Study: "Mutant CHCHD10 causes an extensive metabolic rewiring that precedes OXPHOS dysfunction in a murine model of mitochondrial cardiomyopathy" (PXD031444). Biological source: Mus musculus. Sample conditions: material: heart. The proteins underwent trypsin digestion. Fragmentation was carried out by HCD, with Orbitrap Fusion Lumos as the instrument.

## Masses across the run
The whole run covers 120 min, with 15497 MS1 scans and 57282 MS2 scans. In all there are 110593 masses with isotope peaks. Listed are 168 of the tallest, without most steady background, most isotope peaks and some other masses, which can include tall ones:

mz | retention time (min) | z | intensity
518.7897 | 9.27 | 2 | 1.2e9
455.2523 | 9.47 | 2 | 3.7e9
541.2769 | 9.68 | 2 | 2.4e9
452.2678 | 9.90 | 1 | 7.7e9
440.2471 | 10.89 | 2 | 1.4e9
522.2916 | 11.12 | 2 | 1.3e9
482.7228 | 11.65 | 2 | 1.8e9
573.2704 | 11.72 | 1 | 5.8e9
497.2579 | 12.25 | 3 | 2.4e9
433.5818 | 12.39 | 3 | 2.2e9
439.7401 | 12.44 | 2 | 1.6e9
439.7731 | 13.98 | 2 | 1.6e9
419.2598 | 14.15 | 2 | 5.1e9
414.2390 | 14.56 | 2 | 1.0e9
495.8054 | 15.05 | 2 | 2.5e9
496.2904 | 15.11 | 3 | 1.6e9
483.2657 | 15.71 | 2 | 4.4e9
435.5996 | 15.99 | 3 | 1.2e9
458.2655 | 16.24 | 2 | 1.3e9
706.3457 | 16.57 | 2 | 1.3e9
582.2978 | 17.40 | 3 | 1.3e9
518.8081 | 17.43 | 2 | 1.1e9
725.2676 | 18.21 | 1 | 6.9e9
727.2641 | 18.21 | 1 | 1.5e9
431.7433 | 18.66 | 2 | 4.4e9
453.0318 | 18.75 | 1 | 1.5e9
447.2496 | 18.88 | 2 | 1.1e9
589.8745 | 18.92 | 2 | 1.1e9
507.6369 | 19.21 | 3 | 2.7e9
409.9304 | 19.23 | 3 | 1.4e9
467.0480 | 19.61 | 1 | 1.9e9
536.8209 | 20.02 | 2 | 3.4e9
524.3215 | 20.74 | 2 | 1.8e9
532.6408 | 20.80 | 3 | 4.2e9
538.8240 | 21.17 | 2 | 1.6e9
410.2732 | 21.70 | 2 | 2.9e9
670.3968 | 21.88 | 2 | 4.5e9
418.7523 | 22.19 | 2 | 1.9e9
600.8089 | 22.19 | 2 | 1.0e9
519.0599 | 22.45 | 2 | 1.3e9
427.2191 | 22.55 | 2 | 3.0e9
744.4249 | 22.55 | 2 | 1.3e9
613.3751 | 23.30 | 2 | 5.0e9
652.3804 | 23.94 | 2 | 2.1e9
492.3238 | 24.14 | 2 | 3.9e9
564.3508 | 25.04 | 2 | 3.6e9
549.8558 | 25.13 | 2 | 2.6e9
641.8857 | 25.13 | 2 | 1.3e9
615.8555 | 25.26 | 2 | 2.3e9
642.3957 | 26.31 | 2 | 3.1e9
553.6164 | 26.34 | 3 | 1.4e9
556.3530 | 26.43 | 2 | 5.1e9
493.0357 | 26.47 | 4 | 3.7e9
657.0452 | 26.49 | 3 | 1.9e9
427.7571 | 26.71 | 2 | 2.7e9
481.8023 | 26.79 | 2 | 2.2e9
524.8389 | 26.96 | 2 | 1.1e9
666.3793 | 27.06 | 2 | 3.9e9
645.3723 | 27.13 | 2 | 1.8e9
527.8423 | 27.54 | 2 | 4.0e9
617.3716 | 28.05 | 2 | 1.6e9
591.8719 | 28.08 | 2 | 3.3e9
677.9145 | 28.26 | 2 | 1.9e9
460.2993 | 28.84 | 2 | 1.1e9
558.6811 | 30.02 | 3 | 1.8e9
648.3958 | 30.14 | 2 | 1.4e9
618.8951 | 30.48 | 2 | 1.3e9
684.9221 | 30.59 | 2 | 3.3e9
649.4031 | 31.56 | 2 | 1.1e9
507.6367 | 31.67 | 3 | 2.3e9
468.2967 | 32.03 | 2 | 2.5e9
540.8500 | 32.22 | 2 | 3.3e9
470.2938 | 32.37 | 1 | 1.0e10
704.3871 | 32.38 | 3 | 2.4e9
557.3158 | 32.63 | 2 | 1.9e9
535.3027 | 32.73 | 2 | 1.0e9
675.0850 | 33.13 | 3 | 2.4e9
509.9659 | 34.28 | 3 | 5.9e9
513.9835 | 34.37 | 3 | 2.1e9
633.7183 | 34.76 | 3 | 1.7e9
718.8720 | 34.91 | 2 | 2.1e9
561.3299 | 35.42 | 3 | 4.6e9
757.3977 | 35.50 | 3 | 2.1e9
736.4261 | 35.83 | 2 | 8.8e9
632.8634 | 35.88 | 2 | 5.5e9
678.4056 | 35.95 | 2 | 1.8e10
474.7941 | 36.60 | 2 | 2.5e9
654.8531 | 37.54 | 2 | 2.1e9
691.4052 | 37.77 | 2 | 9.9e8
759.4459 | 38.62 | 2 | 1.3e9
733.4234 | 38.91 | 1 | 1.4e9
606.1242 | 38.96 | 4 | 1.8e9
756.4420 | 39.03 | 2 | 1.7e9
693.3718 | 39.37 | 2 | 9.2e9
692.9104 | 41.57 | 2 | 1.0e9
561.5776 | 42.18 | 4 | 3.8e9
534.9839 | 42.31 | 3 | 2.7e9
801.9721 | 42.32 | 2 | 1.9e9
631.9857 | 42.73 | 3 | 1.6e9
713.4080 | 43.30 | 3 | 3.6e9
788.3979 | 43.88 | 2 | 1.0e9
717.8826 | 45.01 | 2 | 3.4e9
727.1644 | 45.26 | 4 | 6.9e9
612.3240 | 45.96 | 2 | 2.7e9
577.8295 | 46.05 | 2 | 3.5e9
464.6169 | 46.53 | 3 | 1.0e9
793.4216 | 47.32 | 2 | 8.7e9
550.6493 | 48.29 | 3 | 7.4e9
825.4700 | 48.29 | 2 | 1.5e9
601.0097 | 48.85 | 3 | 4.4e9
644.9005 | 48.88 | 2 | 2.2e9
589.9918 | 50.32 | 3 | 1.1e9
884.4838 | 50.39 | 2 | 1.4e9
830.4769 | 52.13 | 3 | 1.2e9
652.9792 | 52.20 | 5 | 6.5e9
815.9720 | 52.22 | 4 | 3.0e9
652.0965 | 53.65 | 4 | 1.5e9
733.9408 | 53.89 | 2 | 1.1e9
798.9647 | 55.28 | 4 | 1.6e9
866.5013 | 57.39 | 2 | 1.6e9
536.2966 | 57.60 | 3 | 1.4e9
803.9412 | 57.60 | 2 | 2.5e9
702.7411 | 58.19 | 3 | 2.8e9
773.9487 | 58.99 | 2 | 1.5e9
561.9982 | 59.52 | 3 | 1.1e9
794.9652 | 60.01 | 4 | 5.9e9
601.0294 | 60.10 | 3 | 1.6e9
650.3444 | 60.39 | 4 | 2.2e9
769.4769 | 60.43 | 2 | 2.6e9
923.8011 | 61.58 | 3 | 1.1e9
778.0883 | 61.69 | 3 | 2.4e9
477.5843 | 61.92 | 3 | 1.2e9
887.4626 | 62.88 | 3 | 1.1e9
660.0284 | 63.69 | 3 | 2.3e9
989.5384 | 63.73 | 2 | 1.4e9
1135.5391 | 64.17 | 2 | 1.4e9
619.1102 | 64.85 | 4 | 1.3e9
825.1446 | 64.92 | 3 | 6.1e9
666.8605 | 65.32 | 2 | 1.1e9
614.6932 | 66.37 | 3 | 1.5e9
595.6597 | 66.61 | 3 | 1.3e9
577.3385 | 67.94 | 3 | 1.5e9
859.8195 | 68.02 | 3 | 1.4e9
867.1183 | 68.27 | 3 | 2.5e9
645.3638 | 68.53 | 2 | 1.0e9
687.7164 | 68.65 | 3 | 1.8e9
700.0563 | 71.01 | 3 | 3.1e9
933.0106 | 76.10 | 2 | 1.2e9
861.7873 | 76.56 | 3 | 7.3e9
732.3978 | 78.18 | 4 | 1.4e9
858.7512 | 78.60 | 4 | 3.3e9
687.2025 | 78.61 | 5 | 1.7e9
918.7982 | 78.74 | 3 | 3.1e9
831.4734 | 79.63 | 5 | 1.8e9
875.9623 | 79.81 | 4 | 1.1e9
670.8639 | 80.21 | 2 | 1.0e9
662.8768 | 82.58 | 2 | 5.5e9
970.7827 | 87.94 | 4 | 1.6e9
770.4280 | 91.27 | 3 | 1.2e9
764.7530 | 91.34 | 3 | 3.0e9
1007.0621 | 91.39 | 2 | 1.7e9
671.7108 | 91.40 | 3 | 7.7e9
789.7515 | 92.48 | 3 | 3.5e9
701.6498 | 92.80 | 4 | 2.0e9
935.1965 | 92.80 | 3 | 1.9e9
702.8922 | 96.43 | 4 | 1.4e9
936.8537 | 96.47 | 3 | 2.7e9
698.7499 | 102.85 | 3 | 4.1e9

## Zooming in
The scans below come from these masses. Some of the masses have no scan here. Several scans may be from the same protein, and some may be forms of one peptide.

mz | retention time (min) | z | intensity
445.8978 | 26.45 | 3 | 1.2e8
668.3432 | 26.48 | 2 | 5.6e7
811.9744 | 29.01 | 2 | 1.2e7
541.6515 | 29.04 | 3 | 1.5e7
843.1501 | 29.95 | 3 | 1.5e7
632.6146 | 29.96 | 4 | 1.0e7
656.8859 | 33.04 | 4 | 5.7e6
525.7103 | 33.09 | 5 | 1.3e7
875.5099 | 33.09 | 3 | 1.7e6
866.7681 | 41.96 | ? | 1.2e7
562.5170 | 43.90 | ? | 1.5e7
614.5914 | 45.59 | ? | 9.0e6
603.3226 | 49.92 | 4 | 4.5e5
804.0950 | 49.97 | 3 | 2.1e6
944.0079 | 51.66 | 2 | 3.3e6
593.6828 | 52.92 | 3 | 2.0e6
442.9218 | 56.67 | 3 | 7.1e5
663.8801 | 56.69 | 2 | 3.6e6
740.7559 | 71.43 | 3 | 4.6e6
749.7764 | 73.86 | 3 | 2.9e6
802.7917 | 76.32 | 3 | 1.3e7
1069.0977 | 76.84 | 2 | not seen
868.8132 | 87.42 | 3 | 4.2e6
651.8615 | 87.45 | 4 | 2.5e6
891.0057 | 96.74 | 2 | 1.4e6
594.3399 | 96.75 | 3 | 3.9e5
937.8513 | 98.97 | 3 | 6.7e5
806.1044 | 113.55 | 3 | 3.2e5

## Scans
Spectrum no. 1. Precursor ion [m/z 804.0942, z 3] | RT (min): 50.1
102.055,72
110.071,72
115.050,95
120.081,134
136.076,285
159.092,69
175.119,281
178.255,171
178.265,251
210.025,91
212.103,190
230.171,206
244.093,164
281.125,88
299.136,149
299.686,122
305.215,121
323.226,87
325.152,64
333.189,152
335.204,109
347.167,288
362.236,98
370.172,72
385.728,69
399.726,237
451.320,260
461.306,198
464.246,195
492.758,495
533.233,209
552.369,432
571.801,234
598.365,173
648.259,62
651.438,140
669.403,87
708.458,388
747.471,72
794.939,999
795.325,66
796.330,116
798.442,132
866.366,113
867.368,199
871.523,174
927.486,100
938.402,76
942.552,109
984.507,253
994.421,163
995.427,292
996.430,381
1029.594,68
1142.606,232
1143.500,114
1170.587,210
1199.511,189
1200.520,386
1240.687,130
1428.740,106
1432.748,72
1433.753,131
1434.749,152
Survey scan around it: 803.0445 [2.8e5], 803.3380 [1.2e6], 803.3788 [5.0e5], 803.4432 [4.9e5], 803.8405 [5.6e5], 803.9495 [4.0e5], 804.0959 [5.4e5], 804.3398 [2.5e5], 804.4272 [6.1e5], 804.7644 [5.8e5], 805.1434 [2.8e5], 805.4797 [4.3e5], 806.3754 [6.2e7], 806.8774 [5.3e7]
Proposed peptides:
1) [TMTpro]-GVHAEEGWPNSAYGVTK[TMTpro], probability 99%
Ion assignments: 492.758 (b7(2+)) | 552.369 (y2) | 708.458 (y4) | 136.076 (imm Y) | 451.320 (y1) | 984.507 (b7) | 399.726 (b5(2+)) | 1170.587 (b8) | 533.233 (internal PNSAY) | 461.306 (b2) | 464.246 (b6(2+)) | 871.523 (y5) | 598.365 (b3) | 299.136 (internal PNS) | 651.438 (y3) | 798.442 (b5) | 1240.687 (y9) | 299.686 (b3(2+)) | 305.215 (intact tag) | 942.552 (y6) | 335.204 (b4(2+)) | 927.486 (b6) | 362.236 (b1) | 281.125 (internal PNS-H2O) | 669.403 (b4) | 370.172 (internal PNSA) | 110.071 (imm H) | 102.055 (imm E) | 159.092 (imm W) | 1029.594 (y7)

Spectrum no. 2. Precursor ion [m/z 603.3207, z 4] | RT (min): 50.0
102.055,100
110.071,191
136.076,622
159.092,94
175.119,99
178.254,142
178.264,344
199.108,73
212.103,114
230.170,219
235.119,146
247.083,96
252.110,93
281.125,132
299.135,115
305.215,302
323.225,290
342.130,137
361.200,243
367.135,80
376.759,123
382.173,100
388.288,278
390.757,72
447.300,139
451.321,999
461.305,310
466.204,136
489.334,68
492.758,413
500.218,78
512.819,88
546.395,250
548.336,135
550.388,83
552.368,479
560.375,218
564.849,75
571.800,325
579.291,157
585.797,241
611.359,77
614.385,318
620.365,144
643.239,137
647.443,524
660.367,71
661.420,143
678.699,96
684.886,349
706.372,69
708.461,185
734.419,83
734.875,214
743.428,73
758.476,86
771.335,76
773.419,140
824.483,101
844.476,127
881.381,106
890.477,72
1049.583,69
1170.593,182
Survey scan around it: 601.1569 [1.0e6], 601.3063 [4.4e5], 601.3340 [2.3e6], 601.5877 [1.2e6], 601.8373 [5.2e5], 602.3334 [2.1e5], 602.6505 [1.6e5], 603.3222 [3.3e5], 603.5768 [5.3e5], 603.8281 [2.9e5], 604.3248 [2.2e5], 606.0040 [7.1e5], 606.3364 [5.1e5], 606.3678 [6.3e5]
The same neutral mass as scan 1, in a different charge state and at about the same time. Recurring here: that scan's b2, b7(2+), b8, y1, y2 and y4.
Proposed peptides:
1) [TMTpro]-GVHAEEGWPNSAYGVTK[TMTpro], probability 90%
Ion assignments: 451.321 (y1) | 136.076 (imm Y) | 552.368 (y2) | 492.758 (b7(2+)) | 461.305 (b2) | 305.215 (intact tag) | 585.797 (b8(2+)) | 110.071 (imm H) | 708.461 (y4) | 1170.593 (b8) | 281.125 (internal PNS-H2O) | 299.135 (internal PNS) | 102.055 (imm E) | 159.092 (imm W)

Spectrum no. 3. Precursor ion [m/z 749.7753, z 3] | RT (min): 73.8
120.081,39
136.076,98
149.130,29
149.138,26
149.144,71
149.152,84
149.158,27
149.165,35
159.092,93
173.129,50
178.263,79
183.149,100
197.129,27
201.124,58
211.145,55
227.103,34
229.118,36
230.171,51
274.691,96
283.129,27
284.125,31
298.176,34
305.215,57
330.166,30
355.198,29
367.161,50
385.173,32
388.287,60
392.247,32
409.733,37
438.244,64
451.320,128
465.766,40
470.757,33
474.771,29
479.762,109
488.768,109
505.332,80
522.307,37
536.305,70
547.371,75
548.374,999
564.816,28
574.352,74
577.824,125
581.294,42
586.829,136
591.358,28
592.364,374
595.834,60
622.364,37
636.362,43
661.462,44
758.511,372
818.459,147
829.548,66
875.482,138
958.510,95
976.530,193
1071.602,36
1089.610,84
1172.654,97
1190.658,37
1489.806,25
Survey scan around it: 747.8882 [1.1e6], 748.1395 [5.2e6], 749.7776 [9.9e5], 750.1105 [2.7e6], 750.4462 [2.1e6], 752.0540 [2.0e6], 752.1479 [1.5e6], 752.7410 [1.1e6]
Proposed peptides:
1) [TMTpro]-SLSPEGTLTVEAPLPK[TMTpro], probability 99%
Ion assignments: 548.374 (y2) | 592.364 (b3) | 758.511 (y4) | 976.530 (b7) | 818.459 (b5) | 875.482 (b6) | 451.320 (y1) | 183.149 (internal PL-CO) | 1172.654 (b9-H2O) | 274.691 (y2(2+)) | 958.510 (b7-H2O) | 1089.610 (b8) | 505.332 (b2) | 574.352 (b3-H2O) | 829.548 (y5) | 201.124 (internal LS) | 305.215 (intact tag) | 211.145 (internal PL) | 173.129 (internal LS-CO) | 661.462 (y3) | 1190.658 (b9) | 1071.602 (b8-H2O) | 229.118 (internal VE) | 227.103 (internal PE) | 298.176 (internal LSP) | 385.173 (internal PEGT) | 392.247 (b1) | 284.125 (internal PEG) | 330.166 (internal TVE) | 1489.806 (b12)

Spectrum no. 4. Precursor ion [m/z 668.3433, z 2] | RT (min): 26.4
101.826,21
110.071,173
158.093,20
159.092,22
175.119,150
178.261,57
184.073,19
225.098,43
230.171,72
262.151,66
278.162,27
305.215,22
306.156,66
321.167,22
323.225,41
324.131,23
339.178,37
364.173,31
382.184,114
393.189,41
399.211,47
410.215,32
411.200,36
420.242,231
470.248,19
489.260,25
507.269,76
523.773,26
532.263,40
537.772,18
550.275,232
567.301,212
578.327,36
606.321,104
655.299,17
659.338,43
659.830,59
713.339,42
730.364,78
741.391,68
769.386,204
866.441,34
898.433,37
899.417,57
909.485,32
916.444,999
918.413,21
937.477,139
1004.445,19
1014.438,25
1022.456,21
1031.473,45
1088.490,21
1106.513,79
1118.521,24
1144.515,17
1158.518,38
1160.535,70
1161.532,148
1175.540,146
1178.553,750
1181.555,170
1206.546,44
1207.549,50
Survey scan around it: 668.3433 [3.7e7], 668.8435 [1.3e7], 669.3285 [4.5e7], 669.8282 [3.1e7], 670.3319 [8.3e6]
Proposed peptides:
1) [TMTpro]-DWYPAHSR, probability 99%
Ion assignments: 916.444 (y7) | 550.275 (y5-NH3) | 420.242 (b1) | 567.301 (y5) | 769.386 (b3) | 110.071 (imm H) | 175.119 (y1) | 937.477 (b5) | 382.184 (y3-NH3) | 606.321 (b2) | 730.364 (y6) | 741.391 (a3) | 262.151 (y2) | 306.156 (internal PAH) | 659.830 (parent-NH3(2+)) | 899.417 (y7-NH3) | 399.211 (y3) | 659.338 (parent-H2O(2+)) | 225.098 (internal HS) | 713.339 (y6-NH3) | 393.189 (internal PAHS) | 898.433 (y7-H2O) | 578.327 (a2) | 866.441 (b4) | 909.485 (a5) | 305.215 (intact tag) | 159.092 (imm W) | 158.093 (y1-NH3) | 470.248 (y4) | 537.772 (b6(2+))

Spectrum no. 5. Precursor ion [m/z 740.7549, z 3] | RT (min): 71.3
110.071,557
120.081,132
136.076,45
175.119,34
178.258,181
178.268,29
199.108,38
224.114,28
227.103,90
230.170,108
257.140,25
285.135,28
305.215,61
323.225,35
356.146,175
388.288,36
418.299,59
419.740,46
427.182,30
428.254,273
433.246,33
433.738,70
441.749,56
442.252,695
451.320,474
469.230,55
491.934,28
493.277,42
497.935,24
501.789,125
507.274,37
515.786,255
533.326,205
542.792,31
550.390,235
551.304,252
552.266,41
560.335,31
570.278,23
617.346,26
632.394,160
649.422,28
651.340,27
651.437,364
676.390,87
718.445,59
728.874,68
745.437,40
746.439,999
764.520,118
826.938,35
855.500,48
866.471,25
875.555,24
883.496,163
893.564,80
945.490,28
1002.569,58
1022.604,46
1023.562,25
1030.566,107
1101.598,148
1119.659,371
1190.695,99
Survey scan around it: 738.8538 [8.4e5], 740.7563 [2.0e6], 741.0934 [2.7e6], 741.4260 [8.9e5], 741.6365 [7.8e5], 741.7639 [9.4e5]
Proposed peptides:
1) [TMTpro]-LDVNHFAPEELTVK[TMTpro], probability 99%
Ion assignments: 746.439 (b4) | 442.252 (b5(2+)) | 110.071 (imm H) | 451.320 (y1) | 1119.659 (y7) | 651.437 (y3) | 515.786 (b6(2+)) | 551.304 (b7(2+)) | 550.390 (y2) | 533.326 (b2) | 356.146 (internal PEE) | 883.496 (b5) | 632.394 (b3) | 1101.598 (b7) | 120.081 (imm F) | 764.520 (y4) | 1030.566 (b6) | 1190.695 (y8) | 227.103 (internal PE) | 893.564 (y5) | 433.738 (b5-NH3(2+)) | 728.874 (b10(2+)) | 305.215 (intact tag) | 418.299 (b1) | 718.445 (a4) | 1002.569 (a6) | 469.230 (internal PEEL) | 855.500 (a5) | 1022.604 (y6) | 199.108 (internal PE-CO) | 507.274 (b6-NH3(2+)) | 826.938 (b12-H2O(2+)) | 433.246 (b5-H2O(2+)) | 560.335 (y7(2+)) | 542.792 (b7-NH3(2+)) | 427.182 (internal APEE) | 285.135 (internal HF) | 257.140 (internal HF-CO) | 866.471 (b5-NH3) | 875.555 (y5-H2O) | 570.278 (internal PEELT)

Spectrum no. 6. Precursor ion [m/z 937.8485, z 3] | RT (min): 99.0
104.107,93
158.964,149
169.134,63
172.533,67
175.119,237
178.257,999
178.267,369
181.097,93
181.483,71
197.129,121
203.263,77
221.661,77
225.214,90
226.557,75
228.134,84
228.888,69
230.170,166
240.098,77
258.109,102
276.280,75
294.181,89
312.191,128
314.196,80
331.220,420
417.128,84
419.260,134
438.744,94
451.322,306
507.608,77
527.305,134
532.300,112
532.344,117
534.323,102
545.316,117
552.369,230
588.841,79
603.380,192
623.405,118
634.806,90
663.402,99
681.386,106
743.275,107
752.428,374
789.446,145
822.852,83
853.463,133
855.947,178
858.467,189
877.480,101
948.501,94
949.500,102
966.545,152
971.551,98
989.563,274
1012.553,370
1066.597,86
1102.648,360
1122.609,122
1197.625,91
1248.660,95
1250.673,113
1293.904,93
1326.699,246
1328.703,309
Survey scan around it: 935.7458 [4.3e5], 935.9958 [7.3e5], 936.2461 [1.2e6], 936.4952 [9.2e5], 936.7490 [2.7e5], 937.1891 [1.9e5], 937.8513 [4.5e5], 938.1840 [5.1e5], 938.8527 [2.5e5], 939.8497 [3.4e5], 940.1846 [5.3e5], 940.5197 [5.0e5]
Proposed peptides:
1) [TMTpro]-NLAADSLLPTLLEQAAPEDVDRR, probability 90%
Ion assignments: 331.220 (y2) | 1102.648 (b8) | 989.563 (b7) | 175.119 (y1) | 603.380 (b3) | 858.467 (b6-H2O) | 789.446 (b5) | 527.305 (y4-H2O) | 419.260 (b1) | 312.191 (internal LPT) | 545.316 (y4) | 532.344 (b2) | 258.109 (internal AAD) | 971.551 (b7-H2O) | 294.181 (internal LPT-H2O) | 314.196 (y2-NH3)

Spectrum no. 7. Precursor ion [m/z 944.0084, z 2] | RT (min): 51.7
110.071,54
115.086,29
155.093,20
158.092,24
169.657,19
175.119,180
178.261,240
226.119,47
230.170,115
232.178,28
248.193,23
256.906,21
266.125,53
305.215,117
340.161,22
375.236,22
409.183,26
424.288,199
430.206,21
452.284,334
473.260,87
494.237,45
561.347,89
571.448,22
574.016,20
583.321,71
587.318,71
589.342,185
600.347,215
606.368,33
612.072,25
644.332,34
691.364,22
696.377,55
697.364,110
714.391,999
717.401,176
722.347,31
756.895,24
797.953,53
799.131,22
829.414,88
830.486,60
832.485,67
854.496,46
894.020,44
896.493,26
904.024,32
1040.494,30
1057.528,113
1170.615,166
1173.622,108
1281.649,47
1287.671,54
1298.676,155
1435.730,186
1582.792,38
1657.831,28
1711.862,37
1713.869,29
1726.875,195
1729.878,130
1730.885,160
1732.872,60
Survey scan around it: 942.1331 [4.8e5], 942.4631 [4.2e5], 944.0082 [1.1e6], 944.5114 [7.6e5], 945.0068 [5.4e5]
Proposed peptides:
1) [TMTpro]-FHQLDIDNPQSIR, probability 99%
Ion assignments: 714.391 (y6) | 452.284 (b1) | 600.347 (y5) | 424.288 (a1) | 1435.730 (y12) | 589.342 (b2) | 175.119 (y1) | 717.401 (b3) | 1170.615 (y10) | 1298.676 (y11) | 305.215 (intact tag) | 1057.528 (y9) | 697.364 (y6-NH3) | 1173.622 (b7) | 561.347 (a2) | 829.414 (y7) | 583.321 (y5-NH3) | 587.318 (b7(2+)) | 830.486 (b4) | 696.377 (y6-H2O) | 1287.671 (b8) | 110.071 (imm H) | 266.125 (internal HQ) | 226.119 (internal PQ) | 1281.649 (y11-NH3) | 494.237 (internal HQLD) | 1582.792 (b11-NH3) | 644.332 (b8(2+)) | 1040.494 (y9-NH3) | 158.092 (y1-NH3) | 756.895 (b10(2+)) | 340.161 (internal NPQ) | 375.236 (y3)

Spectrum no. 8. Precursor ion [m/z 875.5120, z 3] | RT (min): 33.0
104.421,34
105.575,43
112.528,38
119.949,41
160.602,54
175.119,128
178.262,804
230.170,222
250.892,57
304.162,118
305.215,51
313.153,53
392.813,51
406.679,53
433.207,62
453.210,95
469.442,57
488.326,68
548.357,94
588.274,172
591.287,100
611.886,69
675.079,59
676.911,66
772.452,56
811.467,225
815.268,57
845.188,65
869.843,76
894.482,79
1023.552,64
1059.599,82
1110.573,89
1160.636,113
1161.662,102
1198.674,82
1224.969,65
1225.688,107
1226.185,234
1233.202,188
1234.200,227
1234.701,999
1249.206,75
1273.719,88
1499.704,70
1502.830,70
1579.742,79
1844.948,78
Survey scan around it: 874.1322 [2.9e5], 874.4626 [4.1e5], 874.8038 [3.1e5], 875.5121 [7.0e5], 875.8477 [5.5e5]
Proposed peptides:
1) [TMTpro]-TK[TMTpro]EGVVEITGK[TMTpro]HEER, probability 90%
Ion assignments: 175.119 (y1) | 304.162 (y2) | 1160.636 (y7) | 1273.719 (y8) | 869.843 (parent-NH3(3+)) | 611.886 (b6(2+)) | 433.207 (y3) | 305.215 (intact tag)

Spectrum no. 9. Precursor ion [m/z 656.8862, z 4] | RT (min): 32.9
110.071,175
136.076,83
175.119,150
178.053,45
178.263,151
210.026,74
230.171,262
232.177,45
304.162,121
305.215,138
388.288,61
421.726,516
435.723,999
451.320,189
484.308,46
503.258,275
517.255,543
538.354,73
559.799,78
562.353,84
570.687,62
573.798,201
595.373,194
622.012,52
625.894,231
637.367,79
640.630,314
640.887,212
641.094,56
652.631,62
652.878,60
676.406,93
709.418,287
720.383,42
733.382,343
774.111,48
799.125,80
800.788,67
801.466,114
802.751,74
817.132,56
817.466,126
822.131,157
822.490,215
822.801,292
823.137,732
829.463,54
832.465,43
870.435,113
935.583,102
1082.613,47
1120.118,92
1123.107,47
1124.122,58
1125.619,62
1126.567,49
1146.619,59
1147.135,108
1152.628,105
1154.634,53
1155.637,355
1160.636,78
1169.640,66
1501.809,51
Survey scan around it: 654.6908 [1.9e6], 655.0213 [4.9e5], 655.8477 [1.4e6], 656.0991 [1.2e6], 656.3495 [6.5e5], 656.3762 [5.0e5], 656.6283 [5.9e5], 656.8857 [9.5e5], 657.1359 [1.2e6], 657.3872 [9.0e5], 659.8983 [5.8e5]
The same neutral mass as scan 8, at another charge and at about the same time. Shared peaks include that scan's y1, y2 and y7.
Proposed peptides:
1) [TMTpro]-TK[TMTpro]EGVVEITGK[TMTpro]HEER, probability 90%
Ion assignments: 110.071 (imm H) | 175.119 (y1) | 305.215 (intact tag) | 304.162 (y2) | 676.406 (b7(2+)) | 562.353 (b5(2+)) | 637.367 (y8(2+)) | 1160.636 (y7) | 652.631 (parent-NH3(4+)) | 652.878 (parent-NH3(4+) M+1) | 829.463 (y12(2+)) | 484.308 (b3(2+))
Likely also present: [TMTpro]-QQGDHYILNGSK[TMTpro], 3+, precursor 656.70. Ions: 451.320 (y1) | 538.354 (y2) | 595.373 (y3) | 709.418 (y4) | 733.382 (b4) | 870.435 (b5) | 935.583 (y6)

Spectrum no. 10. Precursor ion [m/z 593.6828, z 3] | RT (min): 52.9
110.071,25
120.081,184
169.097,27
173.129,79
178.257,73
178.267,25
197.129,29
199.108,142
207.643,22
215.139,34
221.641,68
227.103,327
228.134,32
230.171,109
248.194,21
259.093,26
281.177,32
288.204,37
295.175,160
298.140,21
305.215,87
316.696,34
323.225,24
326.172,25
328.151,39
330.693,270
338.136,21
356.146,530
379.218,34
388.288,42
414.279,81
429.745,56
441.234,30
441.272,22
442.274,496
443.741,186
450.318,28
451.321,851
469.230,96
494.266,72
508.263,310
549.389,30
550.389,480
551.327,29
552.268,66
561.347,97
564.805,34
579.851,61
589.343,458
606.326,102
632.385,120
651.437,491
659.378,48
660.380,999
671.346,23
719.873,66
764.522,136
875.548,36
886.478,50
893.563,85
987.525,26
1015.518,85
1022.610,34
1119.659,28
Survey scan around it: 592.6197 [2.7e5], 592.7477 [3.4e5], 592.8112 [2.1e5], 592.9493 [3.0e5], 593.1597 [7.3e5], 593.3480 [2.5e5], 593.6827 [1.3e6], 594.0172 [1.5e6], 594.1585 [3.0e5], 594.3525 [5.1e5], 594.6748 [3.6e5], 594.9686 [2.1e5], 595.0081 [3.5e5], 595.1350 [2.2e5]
Compared with scan 5, this peptide measures about 441.22 Da lighter. Recurring here: that scan's y1, y2, y3, y4, y5, y6 and y7. Moved by the same mass, divided by the ion's charge: scan 5's b5 to 442.274 (b1 here), b5(2+) to 221.641 (b1(2+) here), b6 to 589.343 (b2 here), b6(2+) to 295.175 (b2(2+) here), b7 to 660.380 (b3 here).
Proposed peptides:
1) [TMTpro]-HFAPEELTVK[TMTpro], probability 99%
Ion assignments: 660.380 (b3) | 451.321 (y1) | 356.146 (internal PEE) | 442.274 (b1) | 651.437 (y3) | 550.389 (y2) | 589.343 (b2) | 227.103 (internal PE) | 508.263 (b6(2+)) | 330.693 (b3(2+)) | 443.741 (b5(2+)) | 120.081 (imm F) | 295.175 (b2(2+)) | 199.108 (internal PE-CO) | 764.522 (y4) | 632.385 (a3) | 606.326 (b8-H2O(2+)) | 561.347 (a2) | 469.230 (internal PEEL) | 305.215 (intact tag) | 893.563 (y5) | 1015.518 (b6) | 414.279 (a1) | 221.641 (b1(2+)) | 886.478 (b5) | 875.548 (y5-H2O) | 379.218 (b4(2+)) | 564.805 (b7(2+)) | 1022.610 (y6) | 215.139 (internal LT) | 551.327 (y7-H2O(2+)) | 197.129 (internal LT-H2O) | 1119.659 (y7) | 169.097 (internal AP) | 987.525 (a6) | 259.093 (internal EE) | 110.071 (imm H) | 298.140 (internal APE) | 338.136 (internal PEE-H2O)

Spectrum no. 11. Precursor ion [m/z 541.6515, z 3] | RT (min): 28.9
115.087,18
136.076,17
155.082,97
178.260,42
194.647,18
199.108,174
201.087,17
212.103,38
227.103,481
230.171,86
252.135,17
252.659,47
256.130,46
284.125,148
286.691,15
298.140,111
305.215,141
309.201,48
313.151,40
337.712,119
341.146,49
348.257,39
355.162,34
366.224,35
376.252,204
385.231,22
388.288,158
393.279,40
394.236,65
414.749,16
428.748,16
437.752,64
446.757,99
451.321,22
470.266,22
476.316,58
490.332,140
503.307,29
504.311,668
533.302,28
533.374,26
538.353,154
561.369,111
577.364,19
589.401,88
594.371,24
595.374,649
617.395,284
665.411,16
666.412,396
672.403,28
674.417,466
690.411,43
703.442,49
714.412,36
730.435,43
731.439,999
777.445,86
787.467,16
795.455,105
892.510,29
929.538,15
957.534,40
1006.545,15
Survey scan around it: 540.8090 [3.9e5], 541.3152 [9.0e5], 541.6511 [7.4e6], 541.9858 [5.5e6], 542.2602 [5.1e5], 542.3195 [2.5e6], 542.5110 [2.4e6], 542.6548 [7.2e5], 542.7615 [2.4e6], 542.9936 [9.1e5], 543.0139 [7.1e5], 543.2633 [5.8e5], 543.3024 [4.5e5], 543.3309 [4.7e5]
Proposed peptides:
1) [TMTpro]-AQIGGPEAGK[TMTpro]S, probability 99%
Ion assignments: 731.439 (b5) | 504.311 (b2) | 595.374 (y3) | 227.103 (internal PE) | 674.417 (b4) | 666.412 (y4) | 617.395 (b3) | 376.252 (b1) | 199.108 (internal PE-CO) | 538.353 (y2) | 284.125 (internal GPE) | 305.215 (intact tag) | 490.332 (internal GK[TMTpro]) | 298.140 (internal PEA) | 561.369 (internal AGK[TMTpro]) | 795.455 (y5) | 446.757 (y6(2+)) | 155.082 (internal GP) | 589.401 (a3) | 777.445 (y5-H2O) | 437.752 (y6-H2O(2+)) | 476.316 (a2) | 703.442 (a5) | 341.146 (internal GGPE) | 690.411 (internal EAGK[TMTpro]) | 957.534 (b7) | 348.257 (a1) | 212.103 (internal GGP) | 714.412 (b5-NH3) | 355.162 (internal GPEA) | 892.510 (y6) | 577.364 (y3-H2O) | 201.087 (internal EA) | 787.467 (internal PEAGK[TMTpro]) | 929.538 (a7) | 1006.545 (y8)

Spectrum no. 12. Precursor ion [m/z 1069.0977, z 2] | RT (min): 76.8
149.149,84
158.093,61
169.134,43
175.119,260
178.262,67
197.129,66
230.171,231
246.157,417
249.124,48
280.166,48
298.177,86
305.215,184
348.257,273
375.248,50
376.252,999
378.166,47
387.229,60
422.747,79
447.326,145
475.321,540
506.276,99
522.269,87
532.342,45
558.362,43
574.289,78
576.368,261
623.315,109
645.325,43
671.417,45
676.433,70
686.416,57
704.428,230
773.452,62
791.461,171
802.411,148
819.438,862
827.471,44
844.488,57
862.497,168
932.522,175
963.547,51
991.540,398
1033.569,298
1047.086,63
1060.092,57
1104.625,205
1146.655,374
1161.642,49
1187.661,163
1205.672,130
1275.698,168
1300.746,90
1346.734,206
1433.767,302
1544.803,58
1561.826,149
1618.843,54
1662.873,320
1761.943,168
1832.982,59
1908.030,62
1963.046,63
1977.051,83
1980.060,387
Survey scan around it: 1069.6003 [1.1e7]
Proposed peptides:
1) [TMTpro]-AVTQSAEITIPVTFEAR, probability 99%
Ion assignments: 376.252 (b1) | 819.438 (y7) | 475.321 (b2) | 246.157 (y2) | 991.540 (b7) | 1146.655 (y10) | 1662.873 (y15) | 1433.767 (y13) | 1033.569 (y9) | 348.257 (a1) | 576.368 (b3) | 175.119 (y1) | 704.428 (b4) | 1346.734 (y12) | 1104.625 (b8) | 305.215 (intact tag) | 932.522 (y8) | 791.461 (b5) | 1761.943 (y16) | 862.497 (b6) | 1275.698 (y11) | 1187.661 (b9-H2O) | 1561.826 (y14) | 802.411 (y7-NH3) | 447.326 (a2) | 1205.672 (b9) | 623.315 (y5) | 1300.746 (b10-H2O) | 522.269 (y4) | 298.177 (internal PVT) | 574.289 (internal PVTFE) | 676.433 (a4) | 197.129 (internal PV) | 773.452 (b5-H2O) | 158.093 (y1-NH3) | 1544.803 (y14-NH3) | 686.416 (b4-H2O) | 844.488 (b6-H2O) | 1060.092 (parent-H2O(2+)) | 963.547 (a7) | 249.124 (internal TF) | 280.166 (internal PVT-H2O) | 378.166 (internal TFE) | 558.362 (b3-H2O) | 169.134 (internal PV-CO) | 645.325 (internal PVTFEA)

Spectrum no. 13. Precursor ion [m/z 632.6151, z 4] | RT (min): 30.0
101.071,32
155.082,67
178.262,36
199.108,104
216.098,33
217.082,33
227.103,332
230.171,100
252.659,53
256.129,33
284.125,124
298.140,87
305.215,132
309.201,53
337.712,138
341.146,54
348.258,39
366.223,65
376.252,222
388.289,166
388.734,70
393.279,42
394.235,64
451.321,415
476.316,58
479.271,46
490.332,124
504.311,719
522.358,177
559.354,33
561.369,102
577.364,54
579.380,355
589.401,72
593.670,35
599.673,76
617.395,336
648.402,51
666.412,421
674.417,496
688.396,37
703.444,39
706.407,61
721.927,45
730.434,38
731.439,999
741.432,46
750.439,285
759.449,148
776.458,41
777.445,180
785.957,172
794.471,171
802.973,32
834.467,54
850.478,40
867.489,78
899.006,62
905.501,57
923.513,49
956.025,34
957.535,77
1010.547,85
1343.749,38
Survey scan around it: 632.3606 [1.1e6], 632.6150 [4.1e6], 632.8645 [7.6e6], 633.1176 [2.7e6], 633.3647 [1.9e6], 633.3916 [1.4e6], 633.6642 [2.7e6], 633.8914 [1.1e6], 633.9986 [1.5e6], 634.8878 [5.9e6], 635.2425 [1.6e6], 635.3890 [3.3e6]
Relative to scan 11, the neutral mass is about 904.50 Da heavier. Recurring here: scan 11's b1, b2, b3, b4, b5 and b7. Shifted by that mass, divided by the ion's charge: that scan's y6(2+) to 899.006 (y12(2+) here).
Proposed peptides:
1) [TMTpro]-AQIGGPEAGK[TMTpro]SEQSGAK[TMTpro], probability 99%
Ion assignments: 731.439 (b5) | 504.311 (b2) | 674.417 (b4) | 666.412 (y4) | 451.321 (y1) | 579.380 (y3) | 617.395 (b3) | 227.103 (internal PE) | 750.439 (y9(2+)) | 376.252 (b1) | 777.445 (y5-NH3) | 522.358 (y2) | 785.957 (y10(2+)) | 794.471 (y5) | 759.449 (b10(2+)) | 305.215 (intact tag) | 284.125 (internal GPE) | 490.332 (internal GK[TMTpro]) | 199.108 (internal PE-CO) | 561.369 (y3-H2O) | 298.140 (internal PEA) | 1010.547 (y7) | 867.489 (b12(2+)) | 957.535 (b7) | 599.673 (y12(3+)) | 589.401 (a3) | 388.734 (y5-H2O(2+)) | 155.082 (internal GP) | 899.006 (y12(2+)) | 706.407 (internal GK[TMTpro]SE) | 476.316 (a2) | 905.501 (y6-H2O) | 577.364 (internal GK[TMTpro]S) | 341.146 (internal GGPE) | 648.402 (y4-H2O) | 923.513 (y6) | 741.432 (y9-H2O(2+)) | 721.927 (y8(2+)) | 776.458 (y5-H2O) | 850.478 (y11(2+)) | 703.444 (a5) | 348.258 (a1) | 956.025 (y14(2+)) | 216.098 (internal QS) | 217.082 (internal SE) | 559.354 (internal GK[TMTpro]S-H2O) | 101.071 (imm Q) | 802.973 (b11(2+))

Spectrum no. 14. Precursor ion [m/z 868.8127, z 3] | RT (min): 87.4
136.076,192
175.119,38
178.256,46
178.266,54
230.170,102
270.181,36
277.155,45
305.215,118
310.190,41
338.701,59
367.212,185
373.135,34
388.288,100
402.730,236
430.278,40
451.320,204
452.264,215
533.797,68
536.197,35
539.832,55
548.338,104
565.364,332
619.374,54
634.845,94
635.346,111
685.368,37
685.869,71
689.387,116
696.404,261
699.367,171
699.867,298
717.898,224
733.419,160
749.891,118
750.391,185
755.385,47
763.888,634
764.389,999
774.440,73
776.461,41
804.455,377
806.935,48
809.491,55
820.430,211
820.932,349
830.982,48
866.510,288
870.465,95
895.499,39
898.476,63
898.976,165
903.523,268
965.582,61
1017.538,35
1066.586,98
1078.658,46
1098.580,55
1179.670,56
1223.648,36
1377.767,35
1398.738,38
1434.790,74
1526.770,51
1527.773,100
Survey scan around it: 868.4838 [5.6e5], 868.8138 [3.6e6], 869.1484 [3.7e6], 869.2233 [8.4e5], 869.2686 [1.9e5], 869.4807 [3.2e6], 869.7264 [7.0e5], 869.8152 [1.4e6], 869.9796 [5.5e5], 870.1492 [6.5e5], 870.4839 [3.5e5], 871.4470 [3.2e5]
Proposed peptides:
1) [TMTpro]-FRSETITEEELVGLMNK[TMTpro], probability 99%
Ion assignments: 764.389 (b10(2+) M+1) | 763.888 (b10(2+)) | 820.932 (b11(2+) M+1) | 565.364 (y2) | 866.510 (y5) | 696.404 (y3) | 820.430 (b11(2+)) | 451.320 (y1) | 699.367 (b9(2+)) | 305.215 (intact tag) | 635.346 (b8(2+) M+1) | 548.338 (y2-NH3) | 634.845 (b8(2+)) | 898.476 (b13(2+)) | 965.582 (y6) | 809.491 (y4) | 539.832 (y7(2+)) | 1526.770 (b10) | 1078.658 (y7) | 270.181 (internal LVG)
Likely also present: [TMTpro]-GSVAGGAVYLVYDQELLGPSDK[TMTpro]SEAALR, 4+, precursor 869.23. Ions: 175.119 (y1) | 430.278 (y4) | 619.374 (b4) | 733.419 (b6) | 804.455 (b7) | 903.523 (b8) | 1066.586 (b9) | 1179.670 (b10) | 1377.767 (y10) | 1434.790 (y11)

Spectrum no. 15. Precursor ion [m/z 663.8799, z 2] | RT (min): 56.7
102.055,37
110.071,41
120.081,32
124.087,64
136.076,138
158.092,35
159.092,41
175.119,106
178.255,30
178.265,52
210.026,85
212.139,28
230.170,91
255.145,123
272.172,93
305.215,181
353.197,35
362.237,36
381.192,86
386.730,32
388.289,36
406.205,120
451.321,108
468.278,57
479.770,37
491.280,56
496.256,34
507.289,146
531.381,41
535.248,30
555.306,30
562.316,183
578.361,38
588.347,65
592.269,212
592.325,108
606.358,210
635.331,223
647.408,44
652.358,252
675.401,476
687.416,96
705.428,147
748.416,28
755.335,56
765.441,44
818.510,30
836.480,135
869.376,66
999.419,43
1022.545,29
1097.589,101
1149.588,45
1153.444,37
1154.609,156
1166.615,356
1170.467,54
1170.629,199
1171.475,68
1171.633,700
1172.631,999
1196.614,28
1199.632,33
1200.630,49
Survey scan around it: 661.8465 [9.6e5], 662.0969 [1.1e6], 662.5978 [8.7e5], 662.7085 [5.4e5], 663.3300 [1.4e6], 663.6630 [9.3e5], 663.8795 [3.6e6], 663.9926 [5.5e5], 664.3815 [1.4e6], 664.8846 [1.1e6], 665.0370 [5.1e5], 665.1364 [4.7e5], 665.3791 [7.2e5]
Proposed peptides:
1) [TMTpro]-GEALPPWPR, probability 99%
Ion assignments: 675.401 (b4) | 652.358 (y5) | 635.331 (y5-NH3) | 562.316 (b3) | 305.215 (intact tag) | 836.480 (y7) | 255.145 (y2-NH3) | 175.119 (y1) | 272.172 (y2) | 381.192 (internal PPW) | 491.280 (b2) | 765.441 (y6) | 647.408 (a4) | 159.092 (imm W) | 102.055 (imm E) | 362.237 (b1) | 158.092 (y1-NH3) | 555.306 (y4) | 748.416 (y6-NH3)

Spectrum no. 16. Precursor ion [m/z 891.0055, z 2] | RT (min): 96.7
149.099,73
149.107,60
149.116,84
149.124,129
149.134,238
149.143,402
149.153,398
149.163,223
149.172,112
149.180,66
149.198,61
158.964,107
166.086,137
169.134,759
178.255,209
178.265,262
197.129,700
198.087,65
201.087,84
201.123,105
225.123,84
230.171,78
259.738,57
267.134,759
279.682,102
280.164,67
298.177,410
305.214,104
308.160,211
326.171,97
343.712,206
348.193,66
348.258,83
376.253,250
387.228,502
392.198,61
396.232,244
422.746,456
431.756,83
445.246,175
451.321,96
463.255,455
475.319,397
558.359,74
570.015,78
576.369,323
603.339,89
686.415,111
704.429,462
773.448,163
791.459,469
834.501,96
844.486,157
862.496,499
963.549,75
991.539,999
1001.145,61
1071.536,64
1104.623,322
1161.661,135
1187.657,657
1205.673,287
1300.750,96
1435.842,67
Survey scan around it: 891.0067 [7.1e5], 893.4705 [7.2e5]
Relative to scan 12, the neutral mass is about 356.18 Da lighter. Recurring here: that scan's b2, b3, b4, b5, b6, b7, b8 and b9. Moved by the same mass: that scan's y4 to 166.086 (y1 here), y5 to 267.134 (y2 here), y7 to 463.255 (y4 here).
Proposed peptides:
1) [TMTpro]-AVTQSAEITIPVTF, probability 99%
Ion assignments: 991.539 (b7) | 267.134 (y2) | 169.134 (internal PV-CO) | 197.129 (internal PV) | 1187.657 (b9-H2O) | 862.496 (b6) | 791.459 (b5) | 704.429 (b4) | 463.255 (y4) | 298.177 (internal PVT) | 475.319 (b2) | 576.369 (b3) | 1104.623 (b8) | 1205.673 (b9) | 376.253 (b1) | 445.246 (y4-H2O) | 773.448 (b5-H2O) | 844.486 (b6-H2O) | 166.086 (y1) | 686.415 (b4-H2O) | 201.123 (internal VT) | 305.214 (intact tag) | 1300.750 (b10-H2O) | 834.501 (a6) | 201.087 (internal AE) | 348.258 (a1) | 963.549 (a7) | 558.359 (b3-H2O) | 280.164 (internal PVT-H2O) | 348.193 (y3-H2O)

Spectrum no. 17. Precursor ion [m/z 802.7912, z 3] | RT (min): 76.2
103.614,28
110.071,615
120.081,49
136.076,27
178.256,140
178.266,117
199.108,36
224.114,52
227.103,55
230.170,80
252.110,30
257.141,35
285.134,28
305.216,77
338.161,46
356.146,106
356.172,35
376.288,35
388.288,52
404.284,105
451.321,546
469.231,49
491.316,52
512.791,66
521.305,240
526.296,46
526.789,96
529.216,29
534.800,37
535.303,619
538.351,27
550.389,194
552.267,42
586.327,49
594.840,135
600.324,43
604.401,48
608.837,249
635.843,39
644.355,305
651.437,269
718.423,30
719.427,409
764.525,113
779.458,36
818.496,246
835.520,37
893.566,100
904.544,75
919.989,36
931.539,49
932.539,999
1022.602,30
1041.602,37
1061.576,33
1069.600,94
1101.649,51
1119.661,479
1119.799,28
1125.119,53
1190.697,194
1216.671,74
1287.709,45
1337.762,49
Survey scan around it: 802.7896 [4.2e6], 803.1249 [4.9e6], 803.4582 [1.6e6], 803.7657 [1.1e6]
Against scan 5, this peptide measures about 186.11 Da heavier. Recurring here: that scan's y1, y2, y3, y4, y5, y6, y7 and y8. Moved by the same mass: that scan's b1 to 604.401 (b3 here), b2 to 719.427 (b4 here), b3 to 818.496 (b5 here), b4 to 932.539 (b6 here), b5 to 1069.600 (b7 here).
Proposed peptides:
1) [TMTpro]-VSLDVNHFAPEELTVK[TMTpro], probability 99%
Ion assignments: 932.539 (b6) | 535.303 (b7(2+)) | 110.071 (imm H) | 451.321 (y1) | 1119.661 (y7) | 719.427 (b4) | 644.355 (b9(2+)) | 651.437 (y3) | 608.837 (b8(2+)) | 818.496 (b5) | 1190.697 (y8) | 550.389 (y2) | 764.525 (y4) | 356.146 (internal PEE) | 404.284 (b1) | 893.566 (y5) | 526.789 (b7-NH3(2+)) | 1069.600 (b7) | 305.216 (intact tag) | 904.544 (a6) | 1216.671 (b8) | 227.103 (internal PE) | 491.316 (b2) | 224.114 (internal NH-CO) | 1101.649 (y7-H2O) | 1337.762 (y9) | 120.081 (imm F) | 469.231 (internal PEEL) | 604.401 (b3) | 526.296 (b7-H2O(2+)) | 1287.709 (b9) | 600.324 (b8-NH3(2+)) | 635.843 (b9-NH3(2+)) | 1041.602 (a7) | 199.108 (internal PE-CO) | 919.989 (b14-H2O(2+)) | 356.172 (internal HFA) | 257.141 (internal HF-CO) | 376.288 (a1) | 1022.602 (y6) | 252.110 (internal NH) | 285.134 (internal HF)

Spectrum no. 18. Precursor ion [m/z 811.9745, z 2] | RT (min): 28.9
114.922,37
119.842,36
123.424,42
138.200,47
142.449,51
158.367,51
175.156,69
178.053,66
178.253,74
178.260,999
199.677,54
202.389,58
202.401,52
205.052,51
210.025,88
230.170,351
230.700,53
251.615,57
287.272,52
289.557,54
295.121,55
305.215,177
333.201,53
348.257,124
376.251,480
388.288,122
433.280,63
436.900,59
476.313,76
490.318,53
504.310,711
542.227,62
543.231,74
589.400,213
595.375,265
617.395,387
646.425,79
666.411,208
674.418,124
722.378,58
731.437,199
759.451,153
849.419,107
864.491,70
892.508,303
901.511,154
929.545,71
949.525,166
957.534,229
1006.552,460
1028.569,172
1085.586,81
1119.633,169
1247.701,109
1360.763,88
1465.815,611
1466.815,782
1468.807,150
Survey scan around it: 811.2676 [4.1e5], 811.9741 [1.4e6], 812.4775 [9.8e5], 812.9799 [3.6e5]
The same neutral mass as scan 11, at another charge and at about the same time. Recurring here: that scan's b3, b4, b5, b7, y3, y4, y6 and y8.
Proposed peptides:
1) [TMTpro]-AQIGGPEAGK[TMTpro]S, probability 99%
Ion assignments: 504.310 (b2) | 376.251 (b1) | 1006.552 (y8) | 617.395 (b3) | 892.508 (y6) | 595.375 (y3) | 957.534 (b7) | 589.400 (a3) | 666.411 (y4) | 731.437 (b5) | 305.215 (intact tag) | 1028.569 (b8) | 1119.633 (y9) | 949.525 (y7) | 759.451 (b10(2+)) | 348.257 (a1) | 674.418 (b4) | 1247.701 (y10) | 1085.586 (b9) | 646.425 (a4) | 476.313 (a2)

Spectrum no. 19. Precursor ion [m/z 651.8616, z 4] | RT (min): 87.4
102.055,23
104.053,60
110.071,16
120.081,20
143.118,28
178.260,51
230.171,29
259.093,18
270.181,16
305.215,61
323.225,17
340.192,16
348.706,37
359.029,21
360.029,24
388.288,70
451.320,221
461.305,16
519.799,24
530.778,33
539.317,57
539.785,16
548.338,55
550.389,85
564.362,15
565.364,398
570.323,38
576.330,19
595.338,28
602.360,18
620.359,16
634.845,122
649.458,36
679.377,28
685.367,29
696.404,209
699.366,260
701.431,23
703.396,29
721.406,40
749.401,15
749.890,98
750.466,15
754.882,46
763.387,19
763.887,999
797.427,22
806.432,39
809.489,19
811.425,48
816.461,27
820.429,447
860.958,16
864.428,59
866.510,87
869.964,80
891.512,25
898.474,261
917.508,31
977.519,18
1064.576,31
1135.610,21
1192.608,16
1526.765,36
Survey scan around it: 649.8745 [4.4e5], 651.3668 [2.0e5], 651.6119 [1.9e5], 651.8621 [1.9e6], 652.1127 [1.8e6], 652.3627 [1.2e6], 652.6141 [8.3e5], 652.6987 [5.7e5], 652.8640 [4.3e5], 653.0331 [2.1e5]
Same neutral mass as scan 14, in a different charge state and at about the same time. The peaks in common include scan 14's b10(2+), b11(2+), b13(2+), y1, y2, y3, y4 and y5.
Proposed peptides:
1) [TMTpro]-FRSETITEEELVGLMNK[TMTpro], probability 98%
Ion assignments: 763.887 (b10(2+)) | 820.429 (b11(2+)) | 565.364 (y2) | 898.474 (b13(2+)) | 699.366 (b9(2+)) | 451.320 (y1) | 696.404 (y3) | 634.845 (b8(2+)) | 866.510 (y5) | 869.964 (b12(2+)) | 305.215 (intact tag) | 104.053 (imm M) | 548.338 (y2-NH3) | 811.425 (b11-H2O(2+)) | 754.882 (b10-H2O(2+)) | 570.323 (b7(2+)) | 348.706 (y3(2+)) | 1526.765 (b10) | 679.377 (y3-NH3) | 519.799 (b6(2+)) | 102.055 (imm E) | 120.081 (imm F) | 809.489 (y4) | 259.093 (internal EE) | 340.192 (y3-NH3(2+)) | 270.181 (internal LVG) | 860.958 (b12-H2O(2+))
Likely also present: [TMTpro]-VSETVAFTDVNSILR, 3+, precursor 652.37. Ions: 602.360 (y5) | 620.359 (b3) | 701.431 (y6) | 721.406 (b4) | 816.461 (y7) | 891.512 (b6) | 917.508 (y8) | 1064.576 (y9) | 1135.610 (y10)

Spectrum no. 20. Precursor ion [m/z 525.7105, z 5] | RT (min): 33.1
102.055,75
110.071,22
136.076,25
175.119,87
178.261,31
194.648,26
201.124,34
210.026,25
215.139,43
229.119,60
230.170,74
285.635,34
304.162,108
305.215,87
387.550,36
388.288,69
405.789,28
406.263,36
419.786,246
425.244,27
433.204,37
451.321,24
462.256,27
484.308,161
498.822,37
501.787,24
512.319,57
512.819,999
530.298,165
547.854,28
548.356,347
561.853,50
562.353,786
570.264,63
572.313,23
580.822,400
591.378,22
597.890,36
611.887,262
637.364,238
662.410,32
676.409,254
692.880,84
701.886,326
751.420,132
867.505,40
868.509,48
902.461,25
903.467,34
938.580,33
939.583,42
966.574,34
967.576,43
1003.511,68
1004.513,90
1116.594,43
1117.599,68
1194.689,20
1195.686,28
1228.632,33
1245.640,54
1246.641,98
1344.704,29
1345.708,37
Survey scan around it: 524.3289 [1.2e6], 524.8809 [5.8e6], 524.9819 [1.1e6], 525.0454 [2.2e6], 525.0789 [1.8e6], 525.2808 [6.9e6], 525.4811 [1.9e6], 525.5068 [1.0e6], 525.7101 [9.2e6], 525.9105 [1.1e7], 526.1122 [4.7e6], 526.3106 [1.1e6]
Same neutral mass as scan 9, at another charge and at about the same time. Shared peaks include scan 9's b3(2+), b5(2+), b7(2+), y1, y2 and y8(2+).
Proposed peptides:
1) [TMTpro]-TK[TMTpro]EGVVEITGK[TMTpro]HEER, probability 99%
Ion assignments: 512.819 (b4(2+)) | 562.353 (b5(2+)) | 580.822 (y7(2+)) | 701.886 (y9(2+)) | 611.887 (b6(2+)) | 676.409 (b7(2+)) | 419.786 (b2(2+)) | 637.364 (y8(2+)) | 530.298 (y6(2+)) | 484.308 (b3(2+)) | 751.420 (y10(2+)) | 304.162 (y2) | 175.119 (y1) | 305.215 (intact tag) | 692.880 (y9-H2O(2+)) | 102.055 (imm E) | 570.264 (y4) | 229.119 (internal VE) | 215.139 (internal IT) | 433.204 (y3) | 387.550 (y7(3+)) | 406.263 (b1) | 285.635 (y4(2+)) | 201.124 (internal VE-CO) | 425.244 (y8(3+)) | 501.787 (y5(2+)) | 572.313 (y7-NH3(2+)) | 110.071 (imm H) | 591.378 (internal TGK[TMTpro])

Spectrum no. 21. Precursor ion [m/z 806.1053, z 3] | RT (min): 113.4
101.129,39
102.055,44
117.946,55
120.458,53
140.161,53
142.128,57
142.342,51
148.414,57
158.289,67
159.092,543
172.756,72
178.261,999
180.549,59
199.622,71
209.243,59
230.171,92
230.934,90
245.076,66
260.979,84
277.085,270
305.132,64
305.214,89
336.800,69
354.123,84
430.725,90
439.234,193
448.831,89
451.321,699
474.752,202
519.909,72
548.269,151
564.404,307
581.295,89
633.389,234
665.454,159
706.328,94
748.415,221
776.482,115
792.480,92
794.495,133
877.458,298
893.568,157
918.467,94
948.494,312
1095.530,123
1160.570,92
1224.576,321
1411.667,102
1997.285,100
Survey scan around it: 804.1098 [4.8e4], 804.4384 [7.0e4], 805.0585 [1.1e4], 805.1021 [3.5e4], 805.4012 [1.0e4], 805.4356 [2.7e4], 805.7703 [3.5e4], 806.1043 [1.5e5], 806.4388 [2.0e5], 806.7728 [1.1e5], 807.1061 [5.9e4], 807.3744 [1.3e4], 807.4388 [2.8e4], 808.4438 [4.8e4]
Proposed peptides:
1) [TMTpro]-GTGLDEAM[Oxidation]EWLVETLK[TMTpro], probability 99%
Ion assignments: 451.321 (y1) | 159.092 (imm W) | 1224.576 (b9) | 948.494 (b7) | 564.404 (y2) | 877.458 (b6) | 277.085 (internal M[Oxidation]E) | 633.389 (b4) | 748.415 (b5) | 665.454 (y3) | 893.568 (y5) | 794.495 (y4) | 1095.530 (b8) | 776.482 (y4-H2O) | 1160.570 (b9-CH4SO) | 305.214 (intact tag) | 245.076 (internal DE) | 102.055 (imm E)

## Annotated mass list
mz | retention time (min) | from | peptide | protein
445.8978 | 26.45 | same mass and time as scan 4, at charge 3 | [TMTpro]-DWYPAHSR | Hspb1
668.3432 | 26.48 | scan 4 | [TMTpro]-DWYPAHSR | Hspb1
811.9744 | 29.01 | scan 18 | [TMTpro]-AQIGGPEAGK[TMTpro]S | Hspb1
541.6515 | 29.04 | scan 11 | [TMTpro]-AQIGGPEAGK[TMTpro]S | Hspb1
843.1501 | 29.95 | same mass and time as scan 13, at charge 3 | [TMTpro]-AQIGGPEAGK[TMTpro]SEQSGAK[TMTpro] | Hspb1
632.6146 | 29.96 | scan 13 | [TMTpro]-AQIGGPEAGK[TMTpro]SEQSGAK[TMTpro] | Hspb1
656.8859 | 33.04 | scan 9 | [TMTpro]-TK[TMTpro]EGVVEITGK[TMTpro]HEER | Hspb1
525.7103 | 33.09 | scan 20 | [TMTpro]-TK[TMTpro]EGVVEITGK[TMTpro]HEER | Hspb1
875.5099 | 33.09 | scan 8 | [TMTpro]-TK[TMTpro]EGVVEITGK[TMTpro]HEER | Hspb1
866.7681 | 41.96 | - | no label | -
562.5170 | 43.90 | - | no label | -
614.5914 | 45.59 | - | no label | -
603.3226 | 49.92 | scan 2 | [TMTpro]-GVHAEEGWPNSAYGVTK[TMTpro] | Cbr1
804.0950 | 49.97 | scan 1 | [TMTpro]-GVHAEEGWPNSAYGVTK[TMTpro] | Cbr1
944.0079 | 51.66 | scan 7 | [TMTpro]-FHQLDIDNPQSIR | Cbr1
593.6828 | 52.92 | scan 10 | [TMTpro]-HFAPEELTVK[TMTpro] | Hspb1
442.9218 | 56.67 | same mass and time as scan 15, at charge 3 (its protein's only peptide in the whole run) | [TMTpro]-GEALPPWPR | Slc25a42 (rests on one peptide)
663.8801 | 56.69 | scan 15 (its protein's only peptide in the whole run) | [TMTpro]-GEALPPWPR | Slc25a42 (rests on one peptide)
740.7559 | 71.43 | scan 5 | [TMTpro]-LDVNHFAPEELTVK[TMTpro] | Hspb1
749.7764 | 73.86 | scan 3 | [TMTpro]-SLSPEGTLTVEAPLPK[TMTpro] | Hspb1
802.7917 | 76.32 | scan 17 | [TMTpro]-VSLDVNHFAPEELTVK[TMTpro] | Hspb1
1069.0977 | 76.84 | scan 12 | [TMTpro]-AVTQSAEITIPVTFEAR | Hspb1
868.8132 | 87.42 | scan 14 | [TMTpro]-FRSETITEEELVGLMNK[TMTpro] | Cbr1
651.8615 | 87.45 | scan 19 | [TMTpro]-FRSETITEEELVGLMNK[TMTpro] | Cbr1
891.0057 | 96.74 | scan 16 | [TMTpro]-AVTQSAEITIPVTF | Hspb1
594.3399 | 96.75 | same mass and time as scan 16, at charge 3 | [TMTpro]-AVTQSAEITIPVTF | Hspb1
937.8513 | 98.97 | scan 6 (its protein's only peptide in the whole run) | [TMTpro]-NLAADSLLPTLLEQAAPEDVDRR | Dock6 (rests on one peptide)
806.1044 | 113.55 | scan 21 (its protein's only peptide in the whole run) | [TMTpro]-GTGLDEAM[Oxidation]EWLVETLK[TMTpro] | Arl1 (rests on one peptide)

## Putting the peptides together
- Scans 1, 2, 7, 14 and 19: 3 peptides of Carbonyl reductase [NADPH] 1 (Cbr1, P48758). These scans cover residues 59-71, 158-174 and 182-198 of its 277 residues.
- Scans 3, 4, 5, 8, 9, 10, 11, 12, 13, 16, 17, 18 and 20: 10 peptides of Heat shock protein beta-1 (Hspb1, P14602). These scans cover residues 21-28, 101-131 and 160-209 of its 209 residues.